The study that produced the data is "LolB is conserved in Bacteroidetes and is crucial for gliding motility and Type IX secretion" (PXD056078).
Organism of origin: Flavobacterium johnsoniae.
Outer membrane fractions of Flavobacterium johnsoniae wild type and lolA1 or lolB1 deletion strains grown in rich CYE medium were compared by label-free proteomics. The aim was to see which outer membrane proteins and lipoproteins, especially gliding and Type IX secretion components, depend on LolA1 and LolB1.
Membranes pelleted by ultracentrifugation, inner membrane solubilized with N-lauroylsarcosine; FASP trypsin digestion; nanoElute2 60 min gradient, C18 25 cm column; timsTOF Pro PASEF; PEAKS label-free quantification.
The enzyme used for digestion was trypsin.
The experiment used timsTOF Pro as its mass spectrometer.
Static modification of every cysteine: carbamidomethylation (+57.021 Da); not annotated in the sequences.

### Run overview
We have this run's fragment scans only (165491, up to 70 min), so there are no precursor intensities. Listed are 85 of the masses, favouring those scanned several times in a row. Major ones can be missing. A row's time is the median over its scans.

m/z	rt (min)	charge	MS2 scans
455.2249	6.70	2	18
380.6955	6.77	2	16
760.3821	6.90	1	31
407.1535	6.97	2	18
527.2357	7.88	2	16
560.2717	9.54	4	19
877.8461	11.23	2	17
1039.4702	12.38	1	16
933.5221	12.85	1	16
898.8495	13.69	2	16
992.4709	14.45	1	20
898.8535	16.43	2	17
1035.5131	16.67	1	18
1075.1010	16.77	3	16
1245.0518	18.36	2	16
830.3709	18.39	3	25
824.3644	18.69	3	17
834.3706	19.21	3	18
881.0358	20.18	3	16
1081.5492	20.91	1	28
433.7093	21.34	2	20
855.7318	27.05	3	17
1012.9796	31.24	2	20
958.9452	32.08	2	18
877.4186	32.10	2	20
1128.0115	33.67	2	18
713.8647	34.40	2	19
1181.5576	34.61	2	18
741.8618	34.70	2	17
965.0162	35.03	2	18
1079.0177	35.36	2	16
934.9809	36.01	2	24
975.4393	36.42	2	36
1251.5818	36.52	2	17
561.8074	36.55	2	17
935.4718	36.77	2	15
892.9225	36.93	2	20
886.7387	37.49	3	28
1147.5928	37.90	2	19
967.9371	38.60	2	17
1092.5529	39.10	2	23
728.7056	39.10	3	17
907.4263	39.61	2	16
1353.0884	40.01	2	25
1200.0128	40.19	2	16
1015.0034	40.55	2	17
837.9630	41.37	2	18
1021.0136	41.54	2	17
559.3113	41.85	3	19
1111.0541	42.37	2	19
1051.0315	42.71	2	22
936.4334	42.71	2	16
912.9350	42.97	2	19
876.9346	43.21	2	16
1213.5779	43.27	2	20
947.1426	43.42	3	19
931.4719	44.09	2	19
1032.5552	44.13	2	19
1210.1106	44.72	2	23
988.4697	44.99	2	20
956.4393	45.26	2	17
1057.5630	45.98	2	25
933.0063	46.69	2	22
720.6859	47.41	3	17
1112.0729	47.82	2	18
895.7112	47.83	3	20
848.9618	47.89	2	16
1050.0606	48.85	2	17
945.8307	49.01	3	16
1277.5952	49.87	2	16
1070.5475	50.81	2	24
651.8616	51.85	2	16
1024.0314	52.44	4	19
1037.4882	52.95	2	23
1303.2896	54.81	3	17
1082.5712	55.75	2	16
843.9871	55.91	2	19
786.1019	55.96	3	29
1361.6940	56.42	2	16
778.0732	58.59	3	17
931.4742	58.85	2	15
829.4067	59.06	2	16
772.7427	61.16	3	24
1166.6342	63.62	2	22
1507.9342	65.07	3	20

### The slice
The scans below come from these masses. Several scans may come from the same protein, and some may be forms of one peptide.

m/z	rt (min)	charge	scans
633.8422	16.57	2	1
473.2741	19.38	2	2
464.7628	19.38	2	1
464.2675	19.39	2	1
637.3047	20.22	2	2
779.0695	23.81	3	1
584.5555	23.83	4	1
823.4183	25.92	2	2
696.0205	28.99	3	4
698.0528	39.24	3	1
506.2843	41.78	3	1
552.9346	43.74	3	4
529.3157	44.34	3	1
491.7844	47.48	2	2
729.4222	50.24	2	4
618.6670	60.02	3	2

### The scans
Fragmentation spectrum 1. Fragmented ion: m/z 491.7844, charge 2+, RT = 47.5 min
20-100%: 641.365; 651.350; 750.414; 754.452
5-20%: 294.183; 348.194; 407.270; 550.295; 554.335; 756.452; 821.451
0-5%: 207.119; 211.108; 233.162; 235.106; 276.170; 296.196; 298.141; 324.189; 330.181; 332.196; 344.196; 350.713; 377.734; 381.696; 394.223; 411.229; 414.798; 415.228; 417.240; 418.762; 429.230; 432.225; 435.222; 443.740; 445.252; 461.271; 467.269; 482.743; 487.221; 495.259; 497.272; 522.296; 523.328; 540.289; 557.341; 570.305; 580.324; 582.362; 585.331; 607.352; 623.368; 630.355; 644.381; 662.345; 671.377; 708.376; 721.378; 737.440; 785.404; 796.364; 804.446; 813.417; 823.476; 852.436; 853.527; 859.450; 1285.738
Peptide matches:
  EVISFLFK [confident]
Source protein: Protein translocase subunit SecA (secA, A5F9W6)
Peak identities: 211.108 is b2-H2O, 276.170 is y2-H2O, 294.183 is y2, 324.189 is b3-H2O, 330.181 is internal ISF-H2O, 348.194 is internal ISF, 377.734 is y6++, 407.270 is y3, 411.229 is b4-H2O, 429.230 is b4, 495.259 is internal SFLF, 554.335 is y4, 641.365 is y5, 671.377 is b6-H2O, 754.452 is y6, 853.527 is y7

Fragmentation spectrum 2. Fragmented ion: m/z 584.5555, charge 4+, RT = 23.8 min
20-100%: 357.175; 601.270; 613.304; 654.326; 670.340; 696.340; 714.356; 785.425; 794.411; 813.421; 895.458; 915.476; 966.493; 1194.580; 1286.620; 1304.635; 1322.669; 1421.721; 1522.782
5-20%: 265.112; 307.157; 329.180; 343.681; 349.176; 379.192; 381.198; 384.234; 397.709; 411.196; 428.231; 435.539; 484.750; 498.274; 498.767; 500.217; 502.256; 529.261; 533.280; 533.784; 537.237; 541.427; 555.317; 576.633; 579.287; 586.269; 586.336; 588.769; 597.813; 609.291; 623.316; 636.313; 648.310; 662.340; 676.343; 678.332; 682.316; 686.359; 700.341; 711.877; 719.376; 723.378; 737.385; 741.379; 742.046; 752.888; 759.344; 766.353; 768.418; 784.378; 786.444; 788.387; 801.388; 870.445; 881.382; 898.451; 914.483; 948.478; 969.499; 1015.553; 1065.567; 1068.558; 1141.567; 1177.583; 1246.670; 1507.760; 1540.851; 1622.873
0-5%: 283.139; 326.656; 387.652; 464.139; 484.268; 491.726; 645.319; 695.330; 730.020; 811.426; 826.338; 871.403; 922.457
Peptide matches:
  INRNDTVTVQEVATGKTETMK [confident]
Source protein: Protein translocase subunit SecA (secA, A5F9W6)
Peak identities: 307.157 is b5++, 329.180 is internal TVQ, 357.175 is internal VQE, 384.234 is b3, 397.709 is y7++, 498.274 is b4, 498.767 is b9-NH3++, 533.280 is y10++, 597.813 is y11++, 609.291 is y5, 613.304 is b5, 676.343 is b12-H2O++, 686.359 is a6, 696.340 is b6-H2O, 711.877 is b13-H2O++, 714.356 is b6, 719.376 is y6-H2O, 737.385 is y6, 741.379 is y20+++, 752.888 is y14-H2O++, 785.425 is a7, 794.411 is y7, 811.426 is y15++, 813.421 is b7, 895.458 is y8, 914.483 is b8, 948.478 is y9-H2O, 966.493 is y9, 1065.567 is y10, 1177.583 is y11-NH3, 1304.635 is y12-H2O, 1322.669 is y12, 1421.721 is y13, 1522.782 is y14

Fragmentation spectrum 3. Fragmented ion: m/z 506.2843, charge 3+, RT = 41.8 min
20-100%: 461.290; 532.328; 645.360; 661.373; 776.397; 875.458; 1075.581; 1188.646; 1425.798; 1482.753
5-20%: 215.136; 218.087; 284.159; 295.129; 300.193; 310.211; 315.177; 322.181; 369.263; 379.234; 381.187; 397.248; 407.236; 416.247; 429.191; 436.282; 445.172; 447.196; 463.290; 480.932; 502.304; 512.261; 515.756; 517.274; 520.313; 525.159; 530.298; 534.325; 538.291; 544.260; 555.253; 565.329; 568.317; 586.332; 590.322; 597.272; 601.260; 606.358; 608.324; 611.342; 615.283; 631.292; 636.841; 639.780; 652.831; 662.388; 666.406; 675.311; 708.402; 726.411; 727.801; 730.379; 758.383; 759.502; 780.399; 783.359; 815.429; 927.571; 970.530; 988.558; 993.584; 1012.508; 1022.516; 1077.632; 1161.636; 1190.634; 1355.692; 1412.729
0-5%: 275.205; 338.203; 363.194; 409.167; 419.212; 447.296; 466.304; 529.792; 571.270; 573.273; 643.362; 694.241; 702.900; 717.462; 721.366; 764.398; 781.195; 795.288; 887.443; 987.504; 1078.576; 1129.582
Peptide matches:
  NITLSIVDEAWKK [confident]
Source protein: Protein translocase subunit SecA (secA, A5F9W6)
Peak identities: 275.205 is y2, 300.193 is internal SIV, 322.181 is y5-H2O++, 461.290 is y3, 532.328 is y4, 538.291 is y9++, 586.332 is y10-NH3++, 636.841 is y11-NH3++, 643.362 is y5-H2O, 645.360 is y11++, 661.373 is y5, 758.383 is y6-H2O, 776.397 is y6, 875.458 is y7, 970.530 is y8-H2O, 988.558 is y8, 1075.581 is y9, 1188.646 is y10

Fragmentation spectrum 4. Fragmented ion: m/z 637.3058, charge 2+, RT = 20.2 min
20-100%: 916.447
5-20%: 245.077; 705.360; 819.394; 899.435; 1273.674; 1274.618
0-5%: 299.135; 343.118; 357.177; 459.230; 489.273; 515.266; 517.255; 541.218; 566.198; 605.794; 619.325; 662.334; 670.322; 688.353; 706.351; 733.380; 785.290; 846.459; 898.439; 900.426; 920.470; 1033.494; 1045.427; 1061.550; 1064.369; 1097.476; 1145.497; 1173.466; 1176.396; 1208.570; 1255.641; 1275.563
Peptide matches:
  DEIPNSESINR [confident]
Source protein: Protein translocase subunit SecA (secA, A5F9W6)
Peak identities: 245.077 is b2, 299.135 is internal PNS, 489.273 is y4, 515.266 is y9++, 705.360 is y6, 819.394 is y7, 898.439 is y8-H2O, 899.435 is y8-NH3, 916.447 is y8

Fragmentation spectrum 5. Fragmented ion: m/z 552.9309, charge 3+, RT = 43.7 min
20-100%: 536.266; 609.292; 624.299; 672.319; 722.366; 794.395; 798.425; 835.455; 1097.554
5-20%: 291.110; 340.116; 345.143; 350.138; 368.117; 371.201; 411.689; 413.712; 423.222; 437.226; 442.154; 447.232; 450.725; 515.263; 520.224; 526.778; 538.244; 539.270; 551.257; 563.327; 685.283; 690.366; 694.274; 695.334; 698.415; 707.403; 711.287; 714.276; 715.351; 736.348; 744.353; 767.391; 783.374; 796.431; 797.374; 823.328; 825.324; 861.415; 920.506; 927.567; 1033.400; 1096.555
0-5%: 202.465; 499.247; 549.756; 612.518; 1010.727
Peptide matches:
  AYDSEGAQLIADFEK [confident]
Source protein: Protein translocase subunit SecA (secA, A5F9W6)
Peak identities: 345.143 is internal SEGA, 350.138 is b3, 423.222 is y3, 538.244 is y4, 609.292 is y5, 694.274 is b7, 722.366 is y6, 835.455 is y7

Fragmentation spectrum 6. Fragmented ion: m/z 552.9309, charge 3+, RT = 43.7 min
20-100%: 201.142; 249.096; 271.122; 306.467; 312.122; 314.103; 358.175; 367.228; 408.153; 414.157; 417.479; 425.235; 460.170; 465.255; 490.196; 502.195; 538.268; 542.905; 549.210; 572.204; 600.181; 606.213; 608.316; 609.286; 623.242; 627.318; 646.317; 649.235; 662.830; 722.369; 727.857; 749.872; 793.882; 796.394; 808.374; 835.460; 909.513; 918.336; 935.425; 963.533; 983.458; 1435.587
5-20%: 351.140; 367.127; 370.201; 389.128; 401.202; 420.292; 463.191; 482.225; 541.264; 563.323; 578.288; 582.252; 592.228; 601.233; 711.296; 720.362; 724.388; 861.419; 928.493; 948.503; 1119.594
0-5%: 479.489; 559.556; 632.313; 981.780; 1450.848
Same precursor as scan 5 and at about the same time. Shared peaks include scan 5's y5, y6 and y7.
Peptide matches:
  AYDSEGAQLIADFEK [fairly confident]
Source protein: Protein translocase subunit SecA (secA, A5F9W6)
Peak identities: 609.286 is y5, 623.242 is b6, 722.369 is y6, 835.460 is y7, 935.425 is b9, 963.533 is y8

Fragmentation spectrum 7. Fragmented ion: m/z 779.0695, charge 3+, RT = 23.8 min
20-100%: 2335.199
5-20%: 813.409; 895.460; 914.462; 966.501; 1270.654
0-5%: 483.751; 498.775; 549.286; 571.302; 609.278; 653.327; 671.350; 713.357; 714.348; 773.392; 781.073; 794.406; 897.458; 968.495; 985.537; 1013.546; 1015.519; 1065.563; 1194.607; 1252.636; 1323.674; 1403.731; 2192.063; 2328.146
Same neutral mass as scan 2, in a different charge state and at about the same time. The peaks in common include scan 2's b6, b7, b8, y7, y8, y9 and y10.
Peptide matches:
  INRNDTVTVQEVATGKTETMK [fairly confident]
Source protein: Protein translocase subunit SecA (secA, A5F9W6)
Peak identities: 483.751 is y9++, 571.302 is b10++, 653.327 is y12-NH3++, 714.348 is b6, 773.392 is p-NH3+++, 794.406 is y7, 813.409 is b7, 895.460 is y8, 897.458 is b8-NH3, 914.462 is b8, 966.501 is y9, 1013.546 is b9, 1065.563 is y10, 1194.607 is y11, 1252.636 is b11-H2O, 1270.654 is b11, 1403.731 is y13-H2O, 2335.199 is p

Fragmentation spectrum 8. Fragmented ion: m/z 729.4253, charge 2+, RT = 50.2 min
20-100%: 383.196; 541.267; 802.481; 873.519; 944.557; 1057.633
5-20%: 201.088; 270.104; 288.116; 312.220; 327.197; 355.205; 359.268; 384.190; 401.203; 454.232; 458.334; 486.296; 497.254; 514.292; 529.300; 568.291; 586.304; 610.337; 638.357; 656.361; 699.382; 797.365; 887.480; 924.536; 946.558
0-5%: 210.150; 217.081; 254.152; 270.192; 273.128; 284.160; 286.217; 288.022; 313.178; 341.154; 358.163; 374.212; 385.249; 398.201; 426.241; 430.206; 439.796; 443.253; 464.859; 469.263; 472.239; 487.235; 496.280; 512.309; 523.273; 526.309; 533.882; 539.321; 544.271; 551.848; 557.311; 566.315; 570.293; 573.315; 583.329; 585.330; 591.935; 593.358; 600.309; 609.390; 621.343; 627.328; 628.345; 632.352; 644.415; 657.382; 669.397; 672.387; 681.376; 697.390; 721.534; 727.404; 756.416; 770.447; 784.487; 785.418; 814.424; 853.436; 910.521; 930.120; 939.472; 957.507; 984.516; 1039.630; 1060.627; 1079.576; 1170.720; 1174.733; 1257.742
Peptide matches:
  AESLIAAGTWVLVK [confident]
Source protein: Protein translocase subunit SecA (secA, A5F9W6)
Peak identities: 201.088 is b2, 217.081 is internal ES, 270.104 is b3-H2O, 288.116 is b3, 359.268 is y3, 383.196 is b4-H2O, 401.203 is b4, 443.253 is internal ESLI, 458.334 is y4, 486.296 is a5, 496.280 is b5-H2O, 514.292 is b5, 585.330 is b6, 638.357 is b7-H2O, 644.415 is y5, 656.361 is b7, 784.487 is y7-H2O, 802.481 is y7, 814.424 is b9, 873.519 is y8, 944.557 is y9, 1039.630 is y10-H2O, 1057.633 is y10, 1170.720 is y11, 1257.742 is y12

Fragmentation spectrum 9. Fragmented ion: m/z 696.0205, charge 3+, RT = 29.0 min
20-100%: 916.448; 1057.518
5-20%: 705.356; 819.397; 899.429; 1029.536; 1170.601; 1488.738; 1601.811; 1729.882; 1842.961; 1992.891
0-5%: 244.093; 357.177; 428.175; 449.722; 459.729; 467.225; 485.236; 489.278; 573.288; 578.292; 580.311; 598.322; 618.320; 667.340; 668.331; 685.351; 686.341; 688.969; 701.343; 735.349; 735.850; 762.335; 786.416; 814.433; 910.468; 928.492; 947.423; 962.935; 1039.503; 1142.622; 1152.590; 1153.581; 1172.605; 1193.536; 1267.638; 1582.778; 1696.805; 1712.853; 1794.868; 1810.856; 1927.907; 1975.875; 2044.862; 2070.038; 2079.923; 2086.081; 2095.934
Against scan 4, the neutral mass is about 812.44 Da heavier. Recurring here: that scan's y4, y6, y7 and y8. Shifted by that mass: scan 4's b2 to 1057.518 (b9 here).
Peptide matches:
  ENLQLSKDEIPNSESINR [confident]
Source protein: Protein translocase subunit SecA (secA, A5F9W6)
Peak identities: 244.093 is b2, 357.177 is b3, 428.175 is internal PNSE, 449.722 is y8-H2O++, 467.225 is b4-H2O, 485.236 is b4, 489.278 is y4, 580.311 is b5-H2O, 598.322 is b5, 618.320 is y5, 667.340 is b6-H2O, 668.331 is b6-NH3, 685.351 is b6, 701.343 is y12++, 705.356 is y6, 819.397 is y7, 910.468 is b8-H2O, 916.448 is y8, 1029.536 is y9, 1039.503 is b9-H2O, 1057.518 is b9, 1152.590 is b10-H2O, 1153.581 is b10-NH3, 1170.601 is b10, 1267.638 is b11, 1488.738 is y13, 1601.811 is y14, 1712.853 is y15-NH3, 1729.882 is y15, 1842.961 is y16

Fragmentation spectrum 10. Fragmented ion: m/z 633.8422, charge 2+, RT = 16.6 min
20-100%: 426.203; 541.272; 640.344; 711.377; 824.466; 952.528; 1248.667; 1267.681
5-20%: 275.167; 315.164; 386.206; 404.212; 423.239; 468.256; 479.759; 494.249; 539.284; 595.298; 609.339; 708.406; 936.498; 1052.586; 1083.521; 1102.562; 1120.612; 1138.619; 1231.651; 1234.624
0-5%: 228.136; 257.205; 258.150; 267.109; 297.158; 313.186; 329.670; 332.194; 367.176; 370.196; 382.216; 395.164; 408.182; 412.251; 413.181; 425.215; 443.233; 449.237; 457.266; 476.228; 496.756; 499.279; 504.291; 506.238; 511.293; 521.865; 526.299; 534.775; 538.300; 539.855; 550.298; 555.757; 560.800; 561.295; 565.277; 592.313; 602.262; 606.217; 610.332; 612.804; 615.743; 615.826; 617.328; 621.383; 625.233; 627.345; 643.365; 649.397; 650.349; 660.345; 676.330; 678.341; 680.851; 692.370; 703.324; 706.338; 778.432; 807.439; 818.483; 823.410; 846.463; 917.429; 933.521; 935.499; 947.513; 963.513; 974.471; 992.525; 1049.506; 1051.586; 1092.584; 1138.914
Peptide matches:
  QSVQLAVHEQK [confident]
Source protein: Protein translocase subunit SecA (secA, A5F9W6)
Peak identities: 228.136 is internal VQ, 258.150 is y2-NH3, 267.109 is internal HE, 275.167 is y2, 297.158 is b3-H2O, 313.186 is internal QLA, 315.164 is b3, 386.206 is y3-H2O, 395.164 is internal HEQ, 404.212 is y3, 423.239 is b8-H2O++, 425.215 is b4-H2O, 426.203 is b4-NH3, 443.233 is b4, 468.256 is y8-NH3++, 496.756 is b9++, 526.299 is y9++, 538.300 is b5-H2O, 539.284 is b5-NH3, 541.272 is y4, 560.800 is b10++, 561.295 is y10-NH3++, 609.339 is b6-H2O, 627.345 is b6, 640.344 is y5, 708.406 is b7-H2O, 711.377 is y6, 807.439 is y7-NH3, 824.466 is y7, 846.463 is b8-NH3, 935.499 is y8-NH3, 952.528 is y8, 992.525 is b9, 1051.586 is y9, 1102.562 is b10-H2O, 1120.612 is y10-H2O, 1138.619 is y10

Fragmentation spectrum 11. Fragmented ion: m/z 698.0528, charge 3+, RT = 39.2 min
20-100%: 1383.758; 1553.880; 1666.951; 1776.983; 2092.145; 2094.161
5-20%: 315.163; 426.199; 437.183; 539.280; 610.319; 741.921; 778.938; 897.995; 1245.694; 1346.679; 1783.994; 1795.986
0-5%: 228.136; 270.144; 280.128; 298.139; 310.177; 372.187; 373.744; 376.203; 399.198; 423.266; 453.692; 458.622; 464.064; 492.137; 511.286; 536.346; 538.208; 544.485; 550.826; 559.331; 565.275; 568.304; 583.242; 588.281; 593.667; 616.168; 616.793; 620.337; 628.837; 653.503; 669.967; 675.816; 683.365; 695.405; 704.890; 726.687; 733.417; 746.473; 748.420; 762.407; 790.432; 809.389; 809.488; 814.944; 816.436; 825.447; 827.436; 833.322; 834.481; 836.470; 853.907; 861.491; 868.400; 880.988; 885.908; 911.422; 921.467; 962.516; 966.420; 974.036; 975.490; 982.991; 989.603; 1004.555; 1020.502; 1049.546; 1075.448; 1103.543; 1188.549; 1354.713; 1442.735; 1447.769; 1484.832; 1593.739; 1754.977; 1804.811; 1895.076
Peptide matches:
  (pyro)-QSVQLAVHEQKDPLLIYK [confident]
Source protein: Protein translocase subunit SecA (secA, A5F9W6)
Peak identities: 228.136 is internal VQ, 270.144 is a3, 280.128 is b3-H2O, 298.139 is b3, 310.177 is y2, 372.187 is internal QKD, 373.744 is y6++, 423.266 is y3, 426.199 is b4, 511.286 is a5, 536.346 is y4, 539.280 is b5, 550.826 is y9-NH3++, 559.331 is y9++, 610.319 is b6, 733.417 is y12-NH3++, 741.921 is y12++, 746.473 is y6, 861.491 is y7, 897.995 is y15++, 975.490 is b9, 989.603 is y8, 1103.543 is b10, 1346.679 is b12, 1383.758 is y11, 1553.880 is y13, 1666.951 is y14, 1776.983 is y15-H2O, 2092.145 is p

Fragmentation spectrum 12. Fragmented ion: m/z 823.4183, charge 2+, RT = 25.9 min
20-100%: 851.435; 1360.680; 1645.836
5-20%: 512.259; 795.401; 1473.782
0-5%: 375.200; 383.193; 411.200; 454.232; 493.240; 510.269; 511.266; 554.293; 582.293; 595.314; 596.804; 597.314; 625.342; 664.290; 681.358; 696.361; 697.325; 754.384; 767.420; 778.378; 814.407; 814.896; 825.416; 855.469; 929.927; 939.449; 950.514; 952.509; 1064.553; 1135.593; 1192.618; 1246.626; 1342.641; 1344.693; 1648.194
Peptide matches:
  GDLPAQNVPEIHEAR [confident]
Source protein: Protein translocase subunit SecA (secA, A5F9W6)
Peak identities: 375.200 is y3, 383.193 is b4, 411.200 is internal PAQN, 454.232 is b5, 510.269 is internal PAQNV, 512.259 is y4, 554.293 is a6, 582.293 is b6, 596.804 is y10++, 625.342 is y5, 754.384 is y6, 778.378 is b8-NH3, 795.401 is b8, 814.407 is p-H2O++, 814.896 is p-NH3++, 851.435 is y7, 950.514 is y8, 1064.553 is y9, 1192.618 is y10, 1246.626 is y11-NH3, 1360.680 is y12, 1473.782 is y13, 1645.836 is p

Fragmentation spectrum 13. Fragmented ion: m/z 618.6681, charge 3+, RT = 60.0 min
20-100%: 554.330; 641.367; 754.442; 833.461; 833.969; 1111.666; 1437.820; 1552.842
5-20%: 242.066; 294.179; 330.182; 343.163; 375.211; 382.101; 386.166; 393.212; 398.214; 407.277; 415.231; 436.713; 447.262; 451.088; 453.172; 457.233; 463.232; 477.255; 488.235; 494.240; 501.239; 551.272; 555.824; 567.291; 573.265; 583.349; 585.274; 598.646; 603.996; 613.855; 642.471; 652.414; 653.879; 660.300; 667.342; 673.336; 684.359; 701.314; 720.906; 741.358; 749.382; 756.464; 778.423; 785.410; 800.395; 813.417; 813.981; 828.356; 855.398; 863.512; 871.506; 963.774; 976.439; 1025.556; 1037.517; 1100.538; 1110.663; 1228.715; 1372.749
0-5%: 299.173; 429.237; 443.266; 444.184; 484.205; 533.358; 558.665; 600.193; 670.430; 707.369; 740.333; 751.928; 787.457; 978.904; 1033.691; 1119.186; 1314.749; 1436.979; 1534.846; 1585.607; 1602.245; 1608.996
Against scan 1, this peptide measures about 871.43 Da heavier. Recurring here: that scan's y2, y4, y5 and y6.
Peptide matches:
  GMLDNVNKEVISFLFK [confident]
Source protein: Protein translocase subunit SecA (secA, A5F9W6)
Peak identities: 294.179 is y2, 343.163 is internal LDN, 436.713 is b8++, 447.262 is internal VISF, 501.239 is b9++, 554.330 is y4, 555.824 is y9++, 641.367 is y5, 653.879 is y11-NH3++, 754.442 is y6, 833.461 is y14++, 855.398 is b8-NH3, 1100.538 is b10, 1110.663 is y9, 1437.820 is y12, 1534.846 is y13-H2O, 1552.842 is y13

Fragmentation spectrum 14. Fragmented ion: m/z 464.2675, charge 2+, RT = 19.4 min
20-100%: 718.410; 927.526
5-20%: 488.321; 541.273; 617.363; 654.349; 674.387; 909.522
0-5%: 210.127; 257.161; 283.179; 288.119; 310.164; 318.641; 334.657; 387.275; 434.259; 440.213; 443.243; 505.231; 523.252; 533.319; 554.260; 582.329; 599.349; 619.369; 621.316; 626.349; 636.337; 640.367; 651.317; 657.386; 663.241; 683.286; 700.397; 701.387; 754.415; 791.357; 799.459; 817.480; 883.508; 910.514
Peptide matches: no confident match

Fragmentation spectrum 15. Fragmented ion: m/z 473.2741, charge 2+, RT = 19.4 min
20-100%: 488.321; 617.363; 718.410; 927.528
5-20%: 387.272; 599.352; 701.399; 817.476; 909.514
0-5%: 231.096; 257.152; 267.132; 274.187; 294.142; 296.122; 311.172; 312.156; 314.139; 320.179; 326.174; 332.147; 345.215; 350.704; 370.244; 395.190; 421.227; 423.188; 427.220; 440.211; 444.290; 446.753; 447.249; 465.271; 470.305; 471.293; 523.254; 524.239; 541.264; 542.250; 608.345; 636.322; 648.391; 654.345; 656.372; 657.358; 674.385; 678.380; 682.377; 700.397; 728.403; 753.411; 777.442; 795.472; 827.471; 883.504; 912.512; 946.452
Peptide matches:
  QVTETIVR [confident]
Source protein: Protein translocase subunit SecA (secA, A5F9W6)
Peak identities: 231.096 is internal TE, 274.187 is y2, 311.172 is b3-H2O, 312.156 is b3-NH3, 332.147 is internal TET, 350.704 is y6-H2O++, 370.244 is y3-NH3, 387.272 is y3, 440.211 is b4-H2O, 470.305 is y4-H2O, 471.293 is y4-NH3, 488.321 is y4, 541.264 is b5-H2O, 542.250 is b5-NH3, 599.352 is y5-H2O, 617.363 is y5, 654.345 is b6-H2O, 700.397 is y6-H2O, 718.410 is y6, 753.411 is b7-H2O, 817.476 is y7

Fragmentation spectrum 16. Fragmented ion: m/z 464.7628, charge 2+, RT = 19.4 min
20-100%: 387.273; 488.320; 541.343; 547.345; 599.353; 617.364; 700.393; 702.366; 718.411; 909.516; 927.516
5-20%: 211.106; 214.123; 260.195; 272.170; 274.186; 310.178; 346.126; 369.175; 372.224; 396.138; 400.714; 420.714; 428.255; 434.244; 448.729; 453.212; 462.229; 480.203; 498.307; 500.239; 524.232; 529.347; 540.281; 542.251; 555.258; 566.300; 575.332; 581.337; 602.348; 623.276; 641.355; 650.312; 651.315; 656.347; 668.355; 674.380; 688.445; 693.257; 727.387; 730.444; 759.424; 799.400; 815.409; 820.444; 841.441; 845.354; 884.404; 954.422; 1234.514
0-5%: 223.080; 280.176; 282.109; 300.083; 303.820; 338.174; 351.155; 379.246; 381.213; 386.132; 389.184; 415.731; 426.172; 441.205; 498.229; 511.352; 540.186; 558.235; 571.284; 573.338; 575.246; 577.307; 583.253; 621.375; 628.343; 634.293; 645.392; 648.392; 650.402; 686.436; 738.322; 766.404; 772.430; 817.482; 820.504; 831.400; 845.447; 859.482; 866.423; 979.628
Compared with scan 15, the neutral mass is about 17.02 Da lighter. Shared peaks include scan 15's y2, y3, y4, y5, y6 and y7.
Peptide matches:
  (pyro)-QVTETIVR [confident]
Source protein: Protein translocase subunit SecA (secA, A5F9W6)
Peak identities: 211.106 is b2, 274.186 is y2, 387.273 is y3, 441.205 is b4, 488.320 is y4, 524.232 is b5-H2O, 542.251 is b5, 599.353 is y5-H2O, 617.364 is y5, 700.393 is y6-H2O, 718.411 is y6, 817.482 is y7

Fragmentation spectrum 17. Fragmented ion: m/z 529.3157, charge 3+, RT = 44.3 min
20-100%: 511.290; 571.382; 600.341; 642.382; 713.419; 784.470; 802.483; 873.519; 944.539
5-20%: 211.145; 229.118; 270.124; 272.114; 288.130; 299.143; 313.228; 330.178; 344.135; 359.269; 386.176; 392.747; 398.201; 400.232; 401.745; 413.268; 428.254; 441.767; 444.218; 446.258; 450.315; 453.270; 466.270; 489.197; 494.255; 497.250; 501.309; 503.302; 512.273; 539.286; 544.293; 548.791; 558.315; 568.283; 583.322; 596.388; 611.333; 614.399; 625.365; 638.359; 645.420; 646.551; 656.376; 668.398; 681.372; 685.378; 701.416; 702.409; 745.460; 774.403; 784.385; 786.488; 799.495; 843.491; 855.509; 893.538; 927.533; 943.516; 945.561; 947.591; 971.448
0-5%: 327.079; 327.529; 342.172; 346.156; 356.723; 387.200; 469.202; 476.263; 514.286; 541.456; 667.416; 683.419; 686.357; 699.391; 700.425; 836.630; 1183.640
Compared with scan 8, this peptide measures about 128.09 Da heavier. Recurring here: that scan's y3, y7 and y8. Shifted by that mass: scan 8's b5 to 642.382 (b6 here), b6 to 713.419 (b7 here).
Peptide matches:
  KAESLIAAGTWVLVK [fairly confident]
Source protein: Protein translocase subunit SecA (secA, A5F9W6)
Peak identities: 359.269 is y3, 387.200 is internal TWV, 398.201 is b4-H2O, 401.745 is y7++, 428.254 is y8-H2O++, 511.290 is b5-H2O, 512.273 is b5-NH3, 642.382 is b6, 713.419 is b7, 745.460 is y6, 802.483 is y7, 855.509 is y8-H2O, 873.519 is y8, 927.533 is y9-NH3

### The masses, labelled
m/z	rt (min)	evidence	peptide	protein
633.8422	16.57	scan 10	QSVQLAVHEQK	secA
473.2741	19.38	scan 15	QVTETIVR	secA
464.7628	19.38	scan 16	(pyro)-QVTETIVR	secA
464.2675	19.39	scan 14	no label	-
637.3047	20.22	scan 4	DEIPNSESINR	secA
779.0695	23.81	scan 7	INRNDTVTVQEVATGKTETMK	secA
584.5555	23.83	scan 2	INRNDTVTVQEVATGKTETMK	secA
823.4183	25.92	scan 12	GDLPAQNVPEIHEAR	secA
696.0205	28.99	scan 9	ENLQLSKDEIPNSESINR	secA
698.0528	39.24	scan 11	(pyro)-QSVQLAVHEQKDPLLIYK	secA
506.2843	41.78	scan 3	NITLSIVDEAWKK	secA
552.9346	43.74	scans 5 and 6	AYDSEGAQLIADFEK	secA
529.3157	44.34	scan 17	KAESLIAAGTWVLVK	secA
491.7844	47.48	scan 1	EVISFLFK	secA
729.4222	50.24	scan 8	AESLIAAGTWVLVK	secA
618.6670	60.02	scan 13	GMLDNVNKEVISFLFK	secA

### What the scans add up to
- Scans 1, 2, 3, 4, 5, 6, 7, 8, 9, 10, 11, 12, 13, 15, 16 and 17: 13 peptides of Protein translocase subunit SecA (secA, A5F9W6). These scans cover residues 939-966, 976-993, 1002-1032, 1039-1056, 1065-1072, 1077-1097 and 1100-1114 of its 1114 residues.